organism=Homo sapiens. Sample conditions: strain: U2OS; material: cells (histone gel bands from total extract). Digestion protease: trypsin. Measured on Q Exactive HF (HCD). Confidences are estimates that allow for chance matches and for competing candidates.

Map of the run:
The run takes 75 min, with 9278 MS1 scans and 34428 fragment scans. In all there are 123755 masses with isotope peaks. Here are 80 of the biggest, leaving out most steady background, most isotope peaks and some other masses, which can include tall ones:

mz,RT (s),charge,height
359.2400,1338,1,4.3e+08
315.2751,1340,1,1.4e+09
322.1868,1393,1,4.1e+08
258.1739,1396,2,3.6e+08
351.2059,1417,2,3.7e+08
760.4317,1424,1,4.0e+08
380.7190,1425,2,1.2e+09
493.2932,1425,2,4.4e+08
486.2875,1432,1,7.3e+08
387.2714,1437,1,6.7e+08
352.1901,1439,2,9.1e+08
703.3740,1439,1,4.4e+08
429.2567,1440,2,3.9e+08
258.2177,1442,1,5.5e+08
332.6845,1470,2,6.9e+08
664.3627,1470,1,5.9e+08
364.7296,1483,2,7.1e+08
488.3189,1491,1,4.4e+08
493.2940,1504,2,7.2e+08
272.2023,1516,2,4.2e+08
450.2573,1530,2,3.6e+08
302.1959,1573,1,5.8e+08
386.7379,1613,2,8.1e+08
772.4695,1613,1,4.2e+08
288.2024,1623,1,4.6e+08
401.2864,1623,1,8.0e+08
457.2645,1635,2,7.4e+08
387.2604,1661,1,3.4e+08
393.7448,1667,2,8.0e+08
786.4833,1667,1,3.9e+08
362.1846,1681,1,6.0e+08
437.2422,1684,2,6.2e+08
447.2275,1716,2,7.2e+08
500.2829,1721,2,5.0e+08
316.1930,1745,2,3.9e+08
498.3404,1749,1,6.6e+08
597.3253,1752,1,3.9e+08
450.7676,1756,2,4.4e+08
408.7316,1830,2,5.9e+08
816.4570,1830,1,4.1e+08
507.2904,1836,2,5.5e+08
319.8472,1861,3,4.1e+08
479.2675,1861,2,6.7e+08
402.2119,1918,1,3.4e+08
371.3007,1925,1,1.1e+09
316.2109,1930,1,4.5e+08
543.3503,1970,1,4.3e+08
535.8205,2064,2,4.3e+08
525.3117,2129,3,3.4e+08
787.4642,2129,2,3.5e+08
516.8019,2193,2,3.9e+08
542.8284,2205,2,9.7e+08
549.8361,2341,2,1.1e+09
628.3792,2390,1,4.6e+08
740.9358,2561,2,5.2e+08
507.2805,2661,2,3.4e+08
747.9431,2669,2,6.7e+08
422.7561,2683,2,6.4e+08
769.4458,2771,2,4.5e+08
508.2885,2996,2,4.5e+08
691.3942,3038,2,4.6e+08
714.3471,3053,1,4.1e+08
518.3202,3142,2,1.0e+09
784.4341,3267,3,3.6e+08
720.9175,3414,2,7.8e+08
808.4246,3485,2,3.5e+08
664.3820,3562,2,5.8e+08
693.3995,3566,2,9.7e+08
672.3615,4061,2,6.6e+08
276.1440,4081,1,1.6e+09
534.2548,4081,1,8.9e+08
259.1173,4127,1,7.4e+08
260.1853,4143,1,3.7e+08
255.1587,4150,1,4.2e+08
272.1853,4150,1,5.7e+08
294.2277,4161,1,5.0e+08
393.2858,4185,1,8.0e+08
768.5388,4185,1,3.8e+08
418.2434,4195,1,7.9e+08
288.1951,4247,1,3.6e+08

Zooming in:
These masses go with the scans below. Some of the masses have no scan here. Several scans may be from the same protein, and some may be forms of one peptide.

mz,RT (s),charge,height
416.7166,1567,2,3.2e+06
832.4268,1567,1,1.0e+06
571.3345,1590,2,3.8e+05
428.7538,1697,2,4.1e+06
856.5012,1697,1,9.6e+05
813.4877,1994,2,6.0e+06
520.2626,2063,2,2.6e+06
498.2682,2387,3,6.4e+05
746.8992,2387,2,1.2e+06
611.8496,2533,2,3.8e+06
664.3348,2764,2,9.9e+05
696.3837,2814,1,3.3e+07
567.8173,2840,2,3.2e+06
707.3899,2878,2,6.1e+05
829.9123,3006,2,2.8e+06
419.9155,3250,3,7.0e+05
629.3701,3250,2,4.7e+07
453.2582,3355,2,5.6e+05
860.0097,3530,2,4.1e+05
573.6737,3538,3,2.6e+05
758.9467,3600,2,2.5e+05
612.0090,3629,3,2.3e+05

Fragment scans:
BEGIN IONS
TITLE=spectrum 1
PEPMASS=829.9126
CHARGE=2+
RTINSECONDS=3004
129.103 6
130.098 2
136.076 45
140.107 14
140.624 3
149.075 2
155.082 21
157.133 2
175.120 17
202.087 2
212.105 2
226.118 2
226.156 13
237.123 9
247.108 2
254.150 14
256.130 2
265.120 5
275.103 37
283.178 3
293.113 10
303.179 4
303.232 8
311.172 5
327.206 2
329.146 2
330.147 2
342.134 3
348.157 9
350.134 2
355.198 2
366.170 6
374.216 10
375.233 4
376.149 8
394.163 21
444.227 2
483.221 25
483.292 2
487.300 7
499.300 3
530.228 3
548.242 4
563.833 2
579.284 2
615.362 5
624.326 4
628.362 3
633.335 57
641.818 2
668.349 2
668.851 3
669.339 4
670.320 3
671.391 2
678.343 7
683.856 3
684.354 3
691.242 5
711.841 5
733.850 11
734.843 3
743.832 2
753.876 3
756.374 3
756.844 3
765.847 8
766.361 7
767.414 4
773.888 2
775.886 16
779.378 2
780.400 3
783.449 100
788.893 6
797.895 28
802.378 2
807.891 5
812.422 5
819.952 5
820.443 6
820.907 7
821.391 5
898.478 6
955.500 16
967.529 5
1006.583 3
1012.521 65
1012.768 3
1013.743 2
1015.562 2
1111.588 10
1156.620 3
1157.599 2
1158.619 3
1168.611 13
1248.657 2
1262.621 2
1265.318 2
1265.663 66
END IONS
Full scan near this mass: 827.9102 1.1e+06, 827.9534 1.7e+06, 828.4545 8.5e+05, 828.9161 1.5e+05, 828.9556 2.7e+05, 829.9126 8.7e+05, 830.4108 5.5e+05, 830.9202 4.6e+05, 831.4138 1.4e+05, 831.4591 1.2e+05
Fragment assignments: 783.449 = y7 | 1265.663 = y13 | 1012.521 = y10 | 633.335 = y13++ | 136.076 = Imm-Y | 275.103 = b2-H2O | 483.221 = int(PGVGGD) | 155.082 = int(PG) | 394.163 = b3 | 175.120 = y1 | 955.500 = y9 | 254.150 = int(PGV) | 1168.611 = y12 | 374.216 = y3 | 293.113 = b2 | 1111.588 = y11 | 376.149 = b3-H2O | 487.300 = y4 | 820.907 = precursor-H2O++ | 898.478 = y8 | 366.170 = a3 | 615.362 = y5 | 265.120 = a2 | 311.172 = int(PGVG) | 624.326 = y13-H2O++ | 303.179 = y2 | 548.242 = b5 | 530.228 = b5-H2O | 684.354 = y14++ iso1 | 683.856 = y14++ | 256.130 = int(TPG) | 355.198 = int(TPGV) | 329.146 = int(VGGD)
Interpretation: [Acetyl]-SYTPGVGGDPAQLAQR, probability 0.99
Source protein: Syntaxin-7 (STX7, O15400)

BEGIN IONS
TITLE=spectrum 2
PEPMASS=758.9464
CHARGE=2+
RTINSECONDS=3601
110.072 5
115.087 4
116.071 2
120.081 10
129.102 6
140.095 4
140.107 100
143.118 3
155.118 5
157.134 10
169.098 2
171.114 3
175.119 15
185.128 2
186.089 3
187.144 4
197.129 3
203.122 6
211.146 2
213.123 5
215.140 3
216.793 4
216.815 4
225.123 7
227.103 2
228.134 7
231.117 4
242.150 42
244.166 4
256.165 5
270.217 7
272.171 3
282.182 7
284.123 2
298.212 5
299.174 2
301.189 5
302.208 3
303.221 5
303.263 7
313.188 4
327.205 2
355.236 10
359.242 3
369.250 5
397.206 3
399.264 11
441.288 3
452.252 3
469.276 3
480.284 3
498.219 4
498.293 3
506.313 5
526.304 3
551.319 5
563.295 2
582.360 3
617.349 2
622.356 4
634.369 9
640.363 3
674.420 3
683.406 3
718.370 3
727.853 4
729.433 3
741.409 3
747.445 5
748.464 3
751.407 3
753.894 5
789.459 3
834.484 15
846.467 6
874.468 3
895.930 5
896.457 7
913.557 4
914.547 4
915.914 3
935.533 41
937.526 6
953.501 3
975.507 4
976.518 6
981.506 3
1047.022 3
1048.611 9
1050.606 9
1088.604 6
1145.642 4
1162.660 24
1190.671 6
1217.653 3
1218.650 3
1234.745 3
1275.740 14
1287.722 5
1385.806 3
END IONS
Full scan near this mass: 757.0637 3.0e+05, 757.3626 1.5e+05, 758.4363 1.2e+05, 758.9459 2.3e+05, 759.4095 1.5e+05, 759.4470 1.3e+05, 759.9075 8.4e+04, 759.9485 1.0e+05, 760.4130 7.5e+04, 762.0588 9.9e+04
Fragment assignments: 242.150 = b2 | 935.533 = y7 | 1162.660 = y9 | 175.119 = y1 | 834.484 = y6 | 1275.740 = y10 | 120.081 = Imm-F | 355.236 = b3 | 634.369 = y4 | 1048.611 = y8 | 225.123 = b2-NH3 | 506.313 = y3 | 747.445 = y5 | 1145.642 = y9-NH3 | 469.276 = b4 | 452.252 = b4-NH3 | 582.360 = b5 | 359.242 = y2 | 683.406 = b6 | 617.349 = y4-NH3
Interpretation: GK[Propionyl]LNITSLQFK[Propionyl]R, probability 0.90
Source protein: DNA-directed RNA polymerase I subunit RPA43 (POLR1F, Q3B726)

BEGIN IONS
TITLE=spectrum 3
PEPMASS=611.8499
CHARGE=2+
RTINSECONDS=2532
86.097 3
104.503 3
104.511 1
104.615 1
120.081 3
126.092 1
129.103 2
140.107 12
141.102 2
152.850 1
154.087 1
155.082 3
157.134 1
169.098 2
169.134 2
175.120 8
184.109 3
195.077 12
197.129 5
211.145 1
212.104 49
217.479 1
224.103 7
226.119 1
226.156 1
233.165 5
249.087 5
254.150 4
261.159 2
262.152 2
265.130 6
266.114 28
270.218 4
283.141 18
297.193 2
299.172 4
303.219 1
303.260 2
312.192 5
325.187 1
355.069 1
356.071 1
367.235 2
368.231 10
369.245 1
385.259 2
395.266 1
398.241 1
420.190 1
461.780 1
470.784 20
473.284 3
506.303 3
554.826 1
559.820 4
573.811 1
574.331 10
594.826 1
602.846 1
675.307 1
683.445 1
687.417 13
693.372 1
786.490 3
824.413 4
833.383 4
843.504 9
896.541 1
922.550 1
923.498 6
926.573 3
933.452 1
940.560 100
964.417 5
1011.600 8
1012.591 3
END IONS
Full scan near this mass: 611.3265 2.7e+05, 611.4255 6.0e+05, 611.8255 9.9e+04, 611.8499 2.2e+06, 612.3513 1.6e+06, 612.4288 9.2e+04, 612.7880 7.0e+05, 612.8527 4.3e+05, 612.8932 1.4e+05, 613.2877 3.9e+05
Fragment assignments: 940.560 = y8 | 212.104 = b2 | 266.114 = b3-NH3 | 470.784 = y8++ | 283.141 = b3 | 687.417 = y5 | 195.077 = b2-NH3 | 574.331 = y4 | 843.504 = y7 | 1011.600 = y9 | 175.120 = y1 | 265.130 = b3-H2O | 299.172 = int(NK[Propionyl]) | 254.150 = int(PGV) | 155.082 = int(PG) | 86.097 = Imm-L/I | 184.109 = a2 | 786.490 = y6 | 506.303 = y9++ | 473.284 = y3 | 141.102 = int(PA-CO) | 169.098 = int(PA) | 367.235 = int(PGVL) | 602.846 = precursor-H2O++ | 420.190 = b5-NH3 | 922.550 = y8-H2O | 554.826 = y10++ | 461.780 = y8-H2O++ | 226.119 = int(APG) | 325.187 = int(APGV)
Interpretation: NPAPGVLTNK[Propionyl]R, probability 0.85
Source protein: Zinc finger C2HC domain-containing protein 1A (ZC2HC1A, Q96GY0)

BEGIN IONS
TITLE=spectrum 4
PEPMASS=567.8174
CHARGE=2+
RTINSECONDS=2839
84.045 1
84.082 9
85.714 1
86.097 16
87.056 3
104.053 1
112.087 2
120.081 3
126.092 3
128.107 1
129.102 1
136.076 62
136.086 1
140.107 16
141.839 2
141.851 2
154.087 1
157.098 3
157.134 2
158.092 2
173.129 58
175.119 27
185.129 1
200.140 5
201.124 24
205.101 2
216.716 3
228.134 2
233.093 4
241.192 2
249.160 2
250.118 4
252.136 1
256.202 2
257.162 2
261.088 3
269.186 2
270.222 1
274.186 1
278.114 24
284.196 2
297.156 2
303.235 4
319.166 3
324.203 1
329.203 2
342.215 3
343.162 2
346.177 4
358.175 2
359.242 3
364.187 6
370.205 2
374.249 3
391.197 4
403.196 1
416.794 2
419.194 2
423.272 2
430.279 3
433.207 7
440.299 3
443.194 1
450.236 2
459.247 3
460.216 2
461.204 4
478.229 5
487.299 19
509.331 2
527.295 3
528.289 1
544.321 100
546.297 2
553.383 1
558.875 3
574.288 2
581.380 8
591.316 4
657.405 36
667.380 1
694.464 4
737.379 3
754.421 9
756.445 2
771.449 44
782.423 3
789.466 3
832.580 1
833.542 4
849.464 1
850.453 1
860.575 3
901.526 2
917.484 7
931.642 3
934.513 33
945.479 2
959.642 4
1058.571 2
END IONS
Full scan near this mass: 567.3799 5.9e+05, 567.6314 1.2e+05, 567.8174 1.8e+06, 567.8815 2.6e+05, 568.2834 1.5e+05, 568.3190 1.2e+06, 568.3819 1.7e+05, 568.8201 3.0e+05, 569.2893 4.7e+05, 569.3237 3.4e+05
Fragment assignments: 544.321 = y5 | 136.076 = Imm-Y | 173.129 = a2 | 771.449 = y7 | 657.405 = y6 | 934.513 = y8 | 175.119 = y1 | 278.114 = int(YN) | 201.124 = b2 | 487.299 = y4 | 86.097 = Imm-L/I | 754.421 = y7-NH3 | 917.484 = y8-NH3 | 364.187 = b3 | 478.229 = b4 | 200.140 = int(NL-CO) | 391.197 = int(LYN) | 346.177 = b3-H2O | 250.118 = int(YN-CO) | 461.204 = b4-NH3 | 591.316 = b5 | 430.279 = y3 | 359.242 = y2 | 527.295 = y5-NH3 | 459.247 = y8-NH3++ | 87.056 = Imm-N | 342.215 = y2-NH3 | 228.134 = int(NL) | 450.236 = a4 | 460.216 = b4-H2O | 158.092 = y1-NH3 | 574.288 = b5-NH3 | 329.203 = y6++ | 112.087 = Imm-R-NH3
Interpretation: SLYNLGGAK[Propionyl]R, probability 0.90
Source protein: Keratin, type II cytoskeletal 75 (KRT75, O95678) (or a close relative), a common contaminant

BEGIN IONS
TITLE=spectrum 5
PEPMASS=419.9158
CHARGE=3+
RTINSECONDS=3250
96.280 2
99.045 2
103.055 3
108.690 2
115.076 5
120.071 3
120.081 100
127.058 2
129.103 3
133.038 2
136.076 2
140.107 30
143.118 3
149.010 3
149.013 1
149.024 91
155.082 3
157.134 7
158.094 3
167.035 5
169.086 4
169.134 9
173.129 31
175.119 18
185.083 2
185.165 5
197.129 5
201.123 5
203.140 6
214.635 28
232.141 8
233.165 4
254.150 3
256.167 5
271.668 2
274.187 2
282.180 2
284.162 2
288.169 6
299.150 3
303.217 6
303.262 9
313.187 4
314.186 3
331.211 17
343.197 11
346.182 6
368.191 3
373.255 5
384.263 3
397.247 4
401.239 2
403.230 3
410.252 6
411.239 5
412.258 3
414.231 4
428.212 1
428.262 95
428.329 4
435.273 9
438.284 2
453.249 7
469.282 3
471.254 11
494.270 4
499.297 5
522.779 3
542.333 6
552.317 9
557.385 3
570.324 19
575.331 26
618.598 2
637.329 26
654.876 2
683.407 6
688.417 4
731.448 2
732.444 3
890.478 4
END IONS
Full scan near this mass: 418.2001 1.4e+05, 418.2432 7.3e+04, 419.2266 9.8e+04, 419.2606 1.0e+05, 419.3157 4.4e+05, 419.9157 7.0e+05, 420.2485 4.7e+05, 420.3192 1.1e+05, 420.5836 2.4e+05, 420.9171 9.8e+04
Fragment assignments: 120.081 = Imm-F | 428.262 = y4 | 214.635 = y4++ | 575.331 = y5 | 570.324 = b6 | 175.119 = y1 | 331.211 = y3 | 343.197 = b3 | 471.254 = b5 | 169.134 = int(PV-CO) | 552.317 = b6-H2O | 232.141 = y2 | 453.249 = b5-H2O | 410.252 = y4-H2O | 288.169 = y5++ | 542.333 = a6 | 683.407 = b7 | 197.129 = int(PV) | 411.239 = y4-NH3 | 256.167 = int(AK[Propionyl]) | 313.187 = int(K[Propionyl]AG) | 688.417 = y6 | 414.231 = b4 | 158.094 = y1-NH3 | 254.150 = int(PVG) | 314.186 = y3-NH3 | 412.258 = int(K[Propionyl]AGV)
Interpretation: SAK[Propionyl]AGVIFPVGR, probability 0.85
Source protein: Core histone macro-H2A.1 (MACROH2A1, O75367)

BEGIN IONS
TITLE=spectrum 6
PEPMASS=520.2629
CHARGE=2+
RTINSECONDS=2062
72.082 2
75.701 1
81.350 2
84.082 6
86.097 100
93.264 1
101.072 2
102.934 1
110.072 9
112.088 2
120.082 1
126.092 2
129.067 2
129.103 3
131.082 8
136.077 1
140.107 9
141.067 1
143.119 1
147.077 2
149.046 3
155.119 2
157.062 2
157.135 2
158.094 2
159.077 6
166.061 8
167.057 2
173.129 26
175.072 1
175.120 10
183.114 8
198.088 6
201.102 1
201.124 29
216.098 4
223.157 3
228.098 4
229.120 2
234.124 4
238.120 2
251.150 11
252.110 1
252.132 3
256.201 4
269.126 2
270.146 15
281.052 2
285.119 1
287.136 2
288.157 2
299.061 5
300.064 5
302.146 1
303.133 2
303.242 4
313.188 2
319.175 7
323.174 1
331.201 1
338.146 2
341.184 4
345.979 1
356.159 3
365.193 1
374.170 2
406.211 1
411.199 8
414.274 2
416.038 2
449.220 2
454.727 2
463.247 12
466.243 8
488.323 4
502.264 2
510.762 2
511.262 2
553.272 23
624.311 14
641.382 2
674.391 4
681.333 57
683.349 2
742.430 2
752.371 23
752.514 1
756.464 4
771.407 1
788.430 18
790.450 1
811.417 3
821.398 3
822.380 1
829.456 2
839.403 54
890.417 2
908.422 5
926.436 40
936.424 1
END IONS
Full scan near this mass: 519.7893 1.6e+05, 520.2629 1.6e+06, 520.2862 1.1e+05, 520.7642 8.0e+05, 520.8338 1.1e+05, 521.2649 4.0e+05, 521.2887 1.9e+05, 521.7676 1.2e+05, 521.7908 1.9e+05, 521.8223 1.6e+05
Fragment assignments: 86.097 = Imm-L/I | 681.333 = y7 | 839.403 = y9 | 926.436 = y10 | 201.124 = b2 | 173.129 = a2 | 752.371 = y8 | 553.272 = y5 | 270.146 = b3-H2O | 624.311 = y6 | 175.120 = y1 | 131.082 = int(SA-CO) | 466.243 = y4 | 183.114 = b2-H2O | 411.199 = y9-H2O++ | 319.175 = y3 | 198.088 = int(SAG-H2O) | 159.077 = int(SA) | 908.422 = y10-H2O | 216.098 = int(SAG) | 341.184 = b4-H2O | 821.398 = y9-H2O | 129.067 = int(AG) | 511.262 = precursor-H2O++ | 157.062 = int(SS-H2O) | 147.077 = int(SS-CO) | 303.133 = int(SSAG) | 287.136 = int(SAGA) | 101.072 = int(AG-CO) | 288.157 = b3 | 449.220 = y4-NH3 | 112.088 = Imm-R-NH3 | 158.094 = y1-NH3 | 822.380 = y9-NH3 | 141.067 = int(SA-H2O) | 175.072 = int(SS) | 302.146 = y3-NH3 | 120.082 = Imm-F
Interpretation: ISSAGASFGSR, probability 0.99
Source protein: Keratin, type II cytoskeletal 75 (KRT75, O95678) (or a close relative), a common contaminant

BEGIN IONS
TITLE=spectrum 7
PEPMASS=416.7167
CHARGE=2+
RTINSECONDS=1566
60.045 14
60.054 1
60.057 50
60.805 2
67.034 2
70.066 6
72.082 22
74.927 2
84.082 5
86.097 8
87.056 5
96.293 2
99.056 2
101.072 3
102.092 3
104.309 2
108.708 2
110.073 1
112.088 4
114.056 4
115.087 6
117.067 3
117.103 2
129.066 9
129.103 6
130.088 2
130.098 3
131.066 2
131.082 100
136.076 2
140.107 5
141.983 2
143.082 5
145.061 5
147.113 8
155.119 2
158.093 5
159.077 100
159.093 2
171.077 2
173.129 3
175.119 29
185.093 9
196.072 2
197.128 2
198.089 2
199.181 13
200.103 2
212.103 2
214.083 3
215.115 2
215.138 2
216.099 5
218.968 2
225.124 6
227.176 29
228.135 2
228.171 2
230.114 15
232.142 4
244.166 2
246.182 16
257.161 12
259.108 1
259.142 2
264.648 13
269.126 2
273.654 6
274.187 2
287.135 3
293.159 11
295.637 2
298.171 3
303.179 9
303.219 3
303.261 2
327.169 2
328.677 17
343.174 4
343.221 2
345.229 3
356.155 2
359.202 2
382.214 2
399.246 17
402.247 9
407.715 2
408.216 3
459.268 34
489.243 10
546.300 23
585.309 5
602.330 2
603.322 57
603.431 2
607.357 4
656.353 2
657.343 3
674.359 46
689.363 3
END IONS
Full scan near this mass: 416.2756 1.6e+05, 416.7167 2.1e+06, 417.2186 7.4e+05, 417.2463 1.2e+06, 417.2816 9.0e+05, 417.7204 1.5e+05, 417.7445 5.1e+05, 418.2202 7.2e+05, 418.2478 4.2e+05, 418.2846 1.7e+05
Fragment assignments: 159.077 = b2 | 131.082 = a2 | 603.322 = y7 | 674.359 = y8 | 459.268 = y5 | 175.119 = y1 | 546.300 = y6 | 328.677 = y8-H2O++ | 230.114 = b3 | 60.045 = a1 | 264.648 = y6-H2O++ | 293.159 = y7-H2O++ | 402.247 = y4 | 129.066 = int(AG) | 86.097 = Imm-L/I | 115.087 = int(AA-CO) | 273.654 = y6++ | 158.093 = y1-NH3 | 145.061 = int(GS) | 143.082 = int(AA) | 585.309 = y7-H2O | 216.099 = int(AGS) | 232.142 = y2 | 112.088 = Imm-R-NH3 | 101.072 = int(AG-CO) | 345.229 = y3 | 287.135 = b4 | 117.067 = int(GS-CO) | 407.715 = precursor-H2O++ | 656.353 = y8-H2O | 212.103 = b3-H2O | 269.126 = b4-H2O | 356.155 = b5-H2O | 200.103 = int(AAG) | 198.089 = int(AGS-H2O) | 215.115 = y2-NH3 | 228.135 = int(GGL) | 259.142 = a4
Interpretation: SAAGSGGLGR, probability 0.99
Source protein: Keratin, type II cytoskeletal 75 (KRT75, O95678) (or a close relative), a common contaminant

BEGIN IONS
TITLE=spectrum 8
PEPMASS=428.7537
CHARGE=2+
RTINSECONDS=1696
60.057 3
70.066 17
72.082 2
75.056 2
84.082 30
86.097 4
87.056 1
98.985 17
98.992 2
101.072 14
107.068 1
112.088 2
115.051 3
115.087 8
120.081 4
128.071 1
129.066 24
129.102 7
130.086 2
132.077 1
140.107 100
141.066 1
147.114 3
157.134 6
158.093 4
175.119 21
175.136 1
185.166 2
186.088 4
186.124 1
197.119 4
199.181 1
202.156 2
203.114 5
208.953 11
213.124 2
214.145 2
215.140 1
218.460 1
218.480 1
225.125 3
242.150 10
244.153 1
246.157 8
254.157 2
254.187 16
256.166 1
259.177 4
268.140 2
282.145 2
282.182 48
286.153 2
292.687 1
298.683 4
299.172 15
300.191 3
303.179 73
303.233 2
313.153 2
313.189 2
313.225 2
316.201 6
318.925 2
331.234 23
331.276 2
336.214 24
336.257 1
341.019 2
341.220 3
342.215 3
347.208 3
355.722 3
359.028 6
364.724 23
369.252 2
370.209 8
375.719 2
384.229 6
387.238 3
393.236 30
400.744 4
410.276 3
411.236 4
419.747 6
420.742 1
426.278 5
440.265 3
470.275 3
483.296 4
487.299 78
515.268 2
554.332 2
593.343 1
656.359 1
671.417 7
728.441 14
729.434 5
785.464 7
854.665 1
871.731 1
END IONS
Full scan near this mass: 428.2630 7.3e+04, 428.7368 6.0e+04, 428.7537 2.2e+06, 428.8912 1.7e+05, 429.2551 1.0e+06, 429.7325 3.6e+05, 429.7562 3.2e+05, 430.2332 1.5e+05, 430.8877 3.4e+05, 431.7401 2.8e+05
Fragment assignments: 487.299 = y4 | 303.179 = y3 | 393.236 = y7++ | 129.066 = b2 | 336.214 = y5++ | 364.724 = y6++ | 175.119 = y1 | 299.172 = int(GGK[Propionyl]) | 728.441 = y6 | 101.072 = a2 | 242.150 = int(GK[Propionyl]) | 246.157 = y2 | 370.209 = b4 | 785.464 = y7 | 671.417 = y5 | 419.747 = precursor-H2O++ | 186.088 = b3 | 158.093 = a3 | 483.296 = int(GGK[Propionyl]K[Propionyl]) | 470.275 = y4-NH3 | 115.051 = int(GG) | 342.215 = a4 | 112.088 = Imm-R-NH3 | 313.189 = int(K[Propionyl]GA) | 554.332 = b5 | 369.252 = int(K[Propionyl]K[Propionyl]) | 286.153 = y3-NH3 | 87.056 = int(GG-CO) | 593.343 = b6-H2O | 244.153 = y4++
Interpretation: AGGK[Propionyl]K[Propionyl]GAR, probability 0.90
Source protein: Core histone macro-H2A.1 (MACROH2A1, O75367)

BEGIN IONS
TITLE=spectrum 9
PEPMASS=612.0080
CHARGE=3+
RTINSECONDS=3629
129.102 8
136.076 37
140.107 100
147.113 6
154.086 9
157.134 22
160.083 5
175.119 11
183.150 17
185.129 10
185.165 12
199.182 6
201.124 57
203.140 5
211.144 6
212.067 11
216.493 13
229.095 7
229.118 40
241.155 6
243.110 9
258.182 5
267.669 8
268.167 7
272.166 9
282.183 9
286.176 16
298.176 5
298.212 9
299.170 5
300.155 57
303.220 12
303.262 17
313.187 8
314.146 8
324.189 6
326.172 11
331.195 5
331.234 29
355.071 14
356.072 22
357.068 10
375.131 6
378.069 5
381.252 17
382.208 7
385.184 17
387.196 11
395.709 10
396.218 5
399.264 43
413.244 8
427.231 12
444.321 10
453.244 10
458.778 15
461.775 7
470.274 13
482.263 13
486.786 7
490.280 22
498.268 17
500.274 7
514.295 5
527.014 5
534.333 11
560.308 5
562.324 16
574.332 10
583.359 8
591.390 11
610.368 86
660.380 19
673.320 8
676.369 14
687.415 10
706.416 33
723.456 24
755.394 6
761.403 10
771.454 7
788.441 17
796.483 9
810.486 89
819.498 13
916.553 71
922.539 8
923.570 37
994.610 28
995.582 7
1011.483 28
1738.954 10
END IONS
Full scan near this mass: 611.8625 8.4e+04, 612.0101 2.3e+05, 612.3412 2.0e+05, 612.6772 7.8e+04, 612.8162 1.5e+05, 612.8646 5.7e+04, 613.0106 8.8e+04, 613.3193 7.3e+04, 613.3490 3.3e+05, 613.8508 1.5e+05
Fragment assignments: 916.553 = y7 | 399.264 = b3 | 136.076 = Imm-Y | 706.416 = y5 | 331.234 = y2 | 157.134 = a1 | 381.252 = b3-H2O | 562.324 = b4 | 286.176 = b2 | 458.778 = y7++ | 676.369 = b5 | 819.498 = y6 | 387.196 = b6-NH3++ | 591.390 = y4 | 534.333 = a4 | 326.172 = int(PID) | 395.709 = b6++ | 453.244 = int(NQPI) | 444.321 = y3 | 129.102 = y1-H2O | 268.167 = b2-H2O | 147.113 = y1 | 560.308 = int(DFLK[Propionyl]) | 258.182 = a2 | 514.295 = y8-NH3++
Interpretation: K[Propionyl]TLYNNQPIDFLK[Propionyl]K, probability 0.50 / [Propionyl]-KTLYNNQPIDFLK[Propionyl]K, probability 0.40
Source protein: Bleomycin hydrolase (BLMH, Q13867)

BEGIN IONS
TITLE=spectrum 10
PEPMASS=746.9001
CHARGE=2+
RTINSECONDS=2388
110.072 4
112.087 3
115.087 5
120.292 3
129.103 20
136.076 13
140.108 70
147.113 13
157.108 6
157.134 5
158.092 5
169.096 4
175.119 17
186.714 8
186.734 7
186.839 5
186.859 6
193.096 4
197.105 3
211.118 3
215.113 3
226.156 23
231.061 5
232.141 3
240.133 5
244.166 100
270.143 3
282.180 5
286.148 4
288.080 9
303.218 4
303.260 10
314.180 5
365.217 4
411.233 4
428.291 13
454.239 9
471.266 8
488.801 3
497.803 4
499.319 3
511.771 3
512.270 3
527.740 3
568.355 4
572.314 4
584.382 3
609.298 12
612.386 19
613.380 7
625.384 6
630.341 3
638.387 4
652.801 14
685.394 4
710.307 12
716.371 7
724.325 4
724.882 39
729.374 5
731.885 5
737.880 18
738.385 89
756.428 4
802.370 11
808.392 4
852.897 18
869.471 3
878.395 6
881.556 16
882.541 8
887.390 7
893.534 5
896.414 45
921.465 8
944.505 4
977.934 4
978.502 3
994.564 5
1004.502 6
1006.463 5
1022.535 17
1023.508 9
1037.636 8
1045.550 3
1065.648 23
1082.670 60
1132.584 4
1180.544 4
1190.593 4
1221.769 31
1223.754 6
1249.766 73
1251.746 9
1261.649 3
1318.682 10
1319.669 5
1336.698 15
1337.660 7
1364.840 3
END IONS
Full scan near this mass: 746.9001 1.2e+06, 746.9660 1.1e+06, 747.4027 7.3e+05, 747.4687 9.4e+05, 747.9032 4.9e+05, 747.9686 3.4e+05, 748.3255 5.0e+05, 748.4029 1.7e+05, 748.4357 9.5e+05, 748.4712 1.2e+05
Fragment assignments: 738.385 = precursor-NH3++ | 737.880 = precursor-H2O++ | 175.119 = y1 | 1022.535 = b10 | 1336.698 = y14 | 1318.682 = b14 | 454.239 = y5-NH3 | 471.266 = y5 | 921.465 = b9 | 157.108 = y1-H2O | 1004.502 = b10-H2O | 1319.669 = y14-NH3 | 158.092 = y1-NH3 | 240.133 = int(PAA) | 1132.584 = y12 | 685.394 = y7 | 1190.593 = b12 | 944.505 = y10 | 808.392 = b8 | 286.148 = y3-NH3 | 756.428 = y8 | 572.314 = y6 | 1045.550 = y11 | 215.113 = y2-NH3 | 512.270 = b10++ iso1 | 232.141 = y2 | 197.105 = b2-NH3 | 1261.649 = b13 | 511.771 = b10++ | 112.087 = Imm-R-NH3 | 270.143 = int(TPA)
Interpretation: RGFSTTSAITPAAGR, probability 0.99
Source protein: Keratin, type II cytoskeletal 75 (KRT75, O95678) (or a close relative), a common contaminant

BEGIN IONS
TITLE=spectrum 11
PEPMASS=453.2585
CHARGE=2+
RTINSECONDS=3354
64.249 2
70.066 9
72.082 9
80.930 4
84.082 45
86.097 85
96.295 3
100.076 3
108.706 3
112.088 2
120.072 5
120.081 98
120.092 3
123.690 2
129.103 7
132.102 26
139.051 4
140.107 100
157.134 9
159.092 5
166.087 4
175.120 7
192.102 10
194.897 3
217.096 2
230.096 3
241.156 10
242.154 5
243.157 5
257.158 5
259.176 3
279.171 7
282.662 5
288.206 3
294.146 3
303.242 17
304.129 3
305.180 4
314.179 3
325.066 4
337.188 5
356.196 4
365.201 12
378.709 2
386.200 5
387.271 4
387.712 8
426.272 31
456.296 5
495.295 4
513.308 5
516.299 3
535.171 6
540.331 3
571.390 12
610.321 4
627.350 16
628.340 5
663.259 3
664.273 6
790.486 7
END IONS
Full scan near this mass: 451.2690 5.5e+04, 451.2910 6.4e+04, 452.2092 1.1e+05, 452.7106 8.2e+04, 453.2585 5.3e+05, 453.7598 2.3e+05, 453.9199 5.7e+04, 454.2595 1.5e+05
Fragment assignments: 120.081 = Imm-F | 86.097 = Imm-L/I | 426.272 = b3 | 132.102 = y1 | 627.350 = b5 | 157.134 = a1 | 387.712 = b6++ | 279.171 = y2 | 513.308 = b4 | 242.154 = b2 | 257.158 = b4++ | 610.321 = b5-NH3 | 495.295 = b4-H2O | 314.179 = b5++ | 378.709 = b6-H2O++
Interpretation: K[Propionyl]GK[Propionyl]SNFL, probability 0.50 / [Propionyl]-KGK[Propionyl]SNFL, probability 0.20
Source protein: DNA-directed RNA polymerase I subunit RPA43 (POLR1F, Q3B726), if the peptide is right

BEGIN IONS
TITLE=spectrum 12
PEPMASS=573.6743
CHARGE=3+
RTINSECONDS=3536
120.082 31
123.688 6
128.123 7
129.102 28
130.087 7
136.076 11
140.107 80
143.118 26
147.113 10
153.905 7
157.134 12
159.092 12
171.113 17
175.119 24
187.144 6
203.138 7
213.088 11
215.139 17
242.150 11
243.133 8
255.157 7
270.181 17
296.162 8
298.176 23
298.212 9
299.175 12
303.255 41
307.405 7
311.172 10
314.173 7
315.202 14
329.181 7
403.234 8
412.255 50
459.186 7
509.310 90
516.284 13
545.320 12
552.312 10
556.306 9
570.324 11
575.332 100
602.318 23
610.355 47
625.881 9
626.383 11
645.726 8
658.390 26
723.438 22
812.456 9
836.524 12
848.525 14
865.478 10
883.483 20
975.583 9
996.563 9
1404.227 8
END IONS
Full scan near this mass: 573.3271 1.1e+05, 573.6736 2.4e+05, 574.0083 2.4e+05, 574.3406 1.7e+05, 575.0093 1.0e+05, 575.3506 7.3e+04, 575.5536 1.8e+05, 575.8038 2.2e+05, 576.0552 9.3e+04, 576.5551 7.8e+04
Fragment assignments: 509.310 = y5 | 412.255 = y4 | 610.355 = y6 | 129.102 = y1-H2O | 298.176 = y3-NH3 | 723.438 = y7 | 883.483 = b8 | 315.202 = y3 | 836.524 = y8 | 570.324 = b5 | 552.312 = b5-H2O | 311.172 = b3-H2O | 147.113 = y1 | 865.478 = b8-H2O | 996.563 = b9 | 812.456 = b7 | 298.212 = int(AII) | 296.162 = int(TPP) | 329.181 = b3 | 314.173 = int(LEA) | 255.157 = y5++ | 130.087 = y1-NH3
Interpretation: GSK[Propionyl]GK[Propionyl]LEAIITPPPAK, probability 0.90
Source protein: Core histone macro-H2A.1 (MACROH2A1, O75367)

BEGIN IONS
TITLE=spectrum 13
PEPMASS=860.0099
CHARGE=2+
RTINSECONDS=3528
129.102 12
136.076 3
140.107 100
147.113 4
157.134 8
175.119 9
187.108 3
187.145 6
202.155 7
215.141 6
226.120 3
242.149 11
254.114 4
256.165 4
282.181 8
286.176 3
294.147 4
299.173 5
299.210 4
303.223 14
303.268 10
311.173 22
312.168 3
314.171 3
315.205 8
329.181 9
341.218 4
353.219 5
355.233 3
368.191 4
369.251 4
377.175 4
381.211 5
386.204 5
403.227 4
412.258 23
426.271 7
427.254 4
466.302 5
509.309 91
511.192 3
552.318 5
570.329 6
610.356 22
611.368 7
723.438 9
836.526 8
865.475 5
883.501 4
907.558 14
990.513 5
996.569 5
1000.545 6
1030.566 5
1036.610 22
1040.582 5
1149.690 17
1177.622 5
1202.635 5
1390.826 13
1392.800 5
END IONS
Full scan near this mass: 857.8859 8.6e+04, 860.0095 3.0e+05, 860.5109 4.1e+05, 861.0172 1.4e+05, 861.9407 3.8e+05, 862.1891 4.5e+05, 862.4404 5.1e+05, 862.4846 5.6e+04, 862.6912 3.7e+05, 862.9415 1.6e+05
Same neutral mass as scan 12, in a different charge state and at about the same time. Recurring here: that scan's b9, y1, y3, y4, y5, y6, y7 and y8.
Fragment assignments: 509.309 = y5 | 412.258 = y4 | 311.173 = b3-H2O | 610.356 = y6 | 1036.610 = y10 | 1149.690 = y11 | 907.558 = y9 | 1390.826 = y13 | 129.102 = y1-H2O | 242.149 = int(K[Propionyl]G) | 329.181 = b3 | 723.438 = y7 | 315.205 = y3 | 836.526 = y8 | 426.271 = int(K[Propionyl]GK[Propionyl]) | 187.145 = int(IT-CO) | 215.141 = int(IT) | 570.329 = b5 | 996.569 = b9 | 552.318 = b5-H2O | 865.475 = b8-H2O | 386.204 = b4 | 368.191 = b4-H2O | 883.501 = b8 | 427.254 = int(K[Propionyl]LE) | 147.113 = y1 | 314.171 = int(LEA) | 355.233 = int(GK[Propionyl]L)
Interpretation: GSK[Propionyl]GK[Propionyl]LEAIITPPPAK, probability 0.90
Source protein: Core histone macro-H2A.1 (MACROH2A1, O75367)

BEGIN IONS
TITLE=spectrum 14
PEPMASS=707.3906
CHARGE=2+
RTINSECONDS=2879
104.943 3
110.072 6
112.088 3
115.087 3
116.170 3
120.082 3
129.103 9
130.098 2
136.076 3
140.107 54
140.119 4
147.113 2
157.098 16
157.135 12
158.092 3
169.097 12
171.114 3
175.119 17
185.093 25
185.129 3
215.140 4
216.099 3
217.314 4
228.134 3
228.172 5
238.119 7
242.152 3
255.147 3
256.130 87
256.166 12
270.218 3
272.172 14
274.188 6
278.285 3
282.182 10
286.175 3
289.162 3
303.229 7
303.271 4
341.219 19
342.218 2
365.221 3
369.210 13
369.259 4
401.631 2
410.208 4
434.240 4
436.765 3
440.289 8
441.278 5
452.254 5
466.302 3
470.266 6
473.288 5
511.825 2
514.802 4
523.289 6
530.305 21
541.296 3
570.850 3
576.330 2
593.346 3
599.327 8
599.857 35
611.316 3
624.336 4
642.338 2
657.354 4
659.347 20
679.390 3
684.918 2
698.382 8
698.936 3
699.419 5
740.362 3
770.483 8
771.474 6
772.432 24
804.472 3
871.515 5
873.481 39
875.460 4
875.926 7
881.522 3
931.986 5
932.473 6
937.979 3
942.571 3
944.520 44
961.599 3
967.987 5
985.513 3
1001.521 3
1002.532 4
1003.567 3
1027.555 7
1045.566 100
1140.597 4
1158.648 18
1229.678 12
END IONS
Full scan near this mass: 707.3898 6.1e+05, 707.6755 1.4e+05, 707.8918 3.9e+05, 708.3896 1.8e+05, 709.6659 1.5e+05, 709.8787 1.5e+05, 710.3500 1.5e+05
Fragment assignments: 1045.566 = y9 | 256.130 = b3 | 944.520 = y8 | 873.481 = y7 | 185.093 = b2 | 772.432 = y6 | 530.305 = y4 | 659.347 = y5 | 341.219 = a4 | 1158.648 = y10 | 175.119 = y1 | 157.098 = a2 | 369.210 = b4 | 169.097 = int(PA) | 157.135 = int(AI-CO) | 1229.678 = y11 | 282.182 = int(PAI) | 698.382 = precursor-H2O++ | 1027.555 = y9-H2O | 238.119 = b3-H2O | 523.289 = y9++ | 470.266 = b5 | 452.254 = b5-H2O | 473.288 = y3 | 215.140 = int(IT) | 624.336 = b7-H2O | 158.092 = y1-NH3 | 289.162 = y2 | 185.129 = int(AI) | 112.088 = Imm-R-NH3 | 541.296 = b6 | 242.152 = int(GK[Propionyl]) | 286.175 = int(AIT) | 228.134 = a3
Interpretation: SPAITATLEGK[Propionyl]NR, probability 0.90
Source protein: NEDD8-activating enzyme E1 catalytic subunit (UBA3, Q8TBC4)

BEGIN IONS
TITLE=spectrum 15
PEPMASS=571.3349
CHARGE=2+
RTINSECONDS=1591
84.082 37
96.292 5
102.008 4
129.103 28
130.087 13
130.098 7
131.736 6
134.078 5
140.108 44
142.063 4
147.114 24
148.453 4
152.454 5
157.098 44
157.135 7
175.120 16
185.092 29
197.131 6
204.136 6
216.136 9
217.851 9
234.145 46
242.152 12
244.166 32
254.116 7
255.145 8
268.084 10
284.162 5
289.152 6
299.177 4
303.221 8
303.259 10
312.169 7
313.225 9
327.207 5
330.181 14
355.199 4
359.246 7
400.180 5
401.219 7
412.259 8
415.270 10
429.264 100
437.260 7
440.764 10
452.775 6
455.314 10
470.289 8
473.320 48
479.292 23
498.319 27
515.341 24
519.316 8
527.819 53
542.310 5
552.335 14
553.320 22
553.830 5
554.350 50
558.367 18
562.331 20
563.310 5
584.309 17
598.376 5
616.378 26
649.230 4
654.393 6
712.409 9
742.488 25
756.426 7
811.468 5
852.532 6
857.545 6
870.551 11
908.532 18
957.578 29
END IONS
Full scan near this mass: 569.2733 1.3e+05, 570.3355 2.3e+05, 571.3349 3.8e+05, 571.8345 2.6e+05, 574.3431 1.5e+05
Fragment assignments: 527.819 = y9++ | 234.145 = y2 | 157.098 = a2 | 84.082 = Imm-K-NH3 | 957.578 = y8 | 185.092 = b2 | 129.103 = y1-H2O | 742.488 = y6 | 147.114 = y1 | 479.292 = y8++ | 562.331 = precursor-H2O++ | 558.367 = y5 | 908.532 = b8 | 584.309 = b5 | 130.087 = y1-NH3 | 870.551 = y7 | 216.136 = y2-H2O | 712.409 = b6 | 470.289 = y8-H2O++ | 412.259 = y4-H2O | 519.316 = y9-NH3++ | 254.116 = b3-H2O | 852.532 = y7-H2O | 400.180 = b4 | 284.162 = int(PVS)
Interpretation: SPSQK[Propionyl]KPVSK, probability 0.90
Source protein: Core histone macro-H2A.1 (MACROH2A1, O75367)

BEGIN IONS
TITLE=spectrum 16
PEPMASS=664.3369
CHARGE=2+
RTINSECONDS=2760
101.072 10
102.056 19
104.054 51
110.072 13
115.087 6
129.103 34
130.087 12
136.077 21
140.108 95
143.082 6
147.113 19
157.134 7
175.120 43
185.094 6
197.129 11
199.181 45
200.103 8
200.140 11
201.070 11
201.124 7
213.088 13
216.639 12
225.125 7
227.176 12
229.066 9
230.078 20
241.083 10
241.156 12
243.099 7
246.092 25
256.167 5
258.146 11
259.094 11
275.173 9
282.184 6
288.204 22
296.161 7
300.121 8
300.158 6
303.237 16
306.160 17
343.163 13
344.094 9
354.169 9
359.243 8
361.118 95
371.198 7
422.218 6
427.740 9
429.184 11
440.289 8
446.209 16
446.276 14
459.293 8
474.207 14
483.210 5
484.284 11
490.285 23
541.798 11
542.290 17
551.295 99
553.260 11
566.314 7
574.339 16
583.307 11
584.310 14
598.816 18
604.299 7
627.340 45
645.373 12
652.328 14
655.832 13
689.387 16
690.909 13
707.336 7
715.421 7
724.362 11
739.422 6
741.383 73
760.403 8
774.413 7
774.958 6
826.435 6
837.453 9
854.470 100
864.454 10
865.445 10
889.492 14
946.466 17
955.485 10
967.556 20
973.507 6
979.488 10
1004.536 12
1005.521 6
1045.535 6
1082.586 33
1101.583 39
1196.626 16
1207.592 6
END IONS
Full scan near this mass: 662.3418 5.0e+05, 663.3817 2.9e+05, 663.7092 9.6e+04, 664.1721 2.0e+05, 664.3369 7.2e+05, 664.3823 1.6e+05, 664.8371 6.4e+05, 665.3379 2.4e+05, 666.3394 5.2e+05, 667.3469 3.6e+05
Fragment assignments: 854.470 = y6 | 361.118 = b3 | 741.383 = y5 | 104.054 = Imm-M | 627.340 = y4 | 175.120 = y1 | 1082.586 = y8 | 246.092 = b2 | 490.285 = y3 | 967.556 = y7 | 598.816 = y9++ | 306.160 = y2 | 1196.626 = y9 | 446.209 = a4 | 474.207 = b4 | 655.832 = precursor-NH3++ | 110.072 = Imm-H | 343.163 = int(NDI) | 724.362 = y5-NH3 | 484.284 = y7++ | 541.798 = y8++ | 837.453 = y6-NH3 | 427.740 = y6++ | 344.094 = b3-NH3 | 229.066 = b2-NH3 | 371.198 = y5++
Interpretation: MNDILNHK[Propionyl]MR, probability 0.90
Source protein: Bleomycin hydrolase (BLMH, Q13867)

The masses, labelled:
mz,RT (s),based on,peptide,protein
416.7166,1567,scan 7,SAAGSGGLGR,"KRT75 (or a close relative), a contaminant"
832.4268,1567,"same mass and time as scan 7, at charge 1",SAAGSGGLGR,"KRT75 (or a close relative), a contaminant"
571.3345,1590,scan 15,SPSQK[Propionyl]KPVSK,MACROH2A1
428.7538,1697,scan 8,AGGK[Propionyl]K[Propionyl]GAR,MACROH2A1
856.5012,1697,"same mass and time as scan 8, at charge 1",AGGK[Propionyl]K[Propionyl]GAR,MACROH2A1
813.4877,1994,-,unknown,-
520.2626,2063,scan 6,ISSAGASFGSR,"KRT75 (or a close relative), a contaminant"
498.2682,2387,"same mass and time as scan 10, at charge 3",RGFSTTSAITPAAGR,"KRT75 (or a close relative), a contaminant"
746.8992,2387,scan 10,RGFSTTSAITPAAGR,"KRT75 (or a close relative), a contaminant"
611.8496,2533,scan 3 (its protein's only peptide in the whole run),NPAPGVLTNK[Propionyl]R,ZC2HC1A (rests on one peptide)
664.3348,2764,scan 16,MNDILNHK[Propionyl]MR,BLMH
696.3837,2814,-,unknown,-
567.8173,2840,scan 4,SLYNLGGAK[Propionyl]R,"KRT75 (or a close relative), a contaminant"
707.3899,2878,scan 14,SPAITATLEGK[Propionyl]NR,UBA3
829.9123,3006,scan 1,[Acetyl]-SYTPGVGGDPAQLAQR,STX7
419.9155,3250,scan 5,SAK[Propionyl]AGVIFPVGR,MACROH2A1
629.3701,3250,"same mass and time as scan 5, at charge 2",SAK[Propionyl]AGVIFPVGR,MACROH2A1
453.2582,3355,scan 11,K[Propionyl]GK[Propionyl]SNFL (uncertain),"POLR1F, if the peptide is right"
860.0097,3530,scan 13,GSK[Propionyl]GK[Propionyl]LEAIITPPPAK,MACROH2A1
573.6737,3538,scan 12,GSK[Propionyl]GK[Propionyl]LEAIITPPPAK,MACROH2A1
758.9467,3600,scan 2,GK[Propionyl]LNITSLQFK[Propionyl]R,POLR1F
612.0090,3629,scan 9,K[Propionyl]TLYNNQPIDFLK[Propionyl]K (site uncertain),BLMH

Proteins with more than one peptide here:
- Scans 4, 6, 7 and 10: 4 peptides of Keratin, type II cytoskeletal 75 (KRT75, O95678), a common contaminant. These scans cover residues 15-29 and 40-70 of its 551 residues.
- Scans 5, 8, 12, 13 and 15: 4 peptides of Core histone macro-H2A.1 (MACROH2A1, O75367). These scans cover residues 16-27, 119-134, 138-147 and 149-156 of its 369 residues.
- Scans 9 and 16: 2 peptides of Bleomycin hydrolase (BLMH, Q13867). These scans cover residues 177-186 and 297-310 of its 455 residues.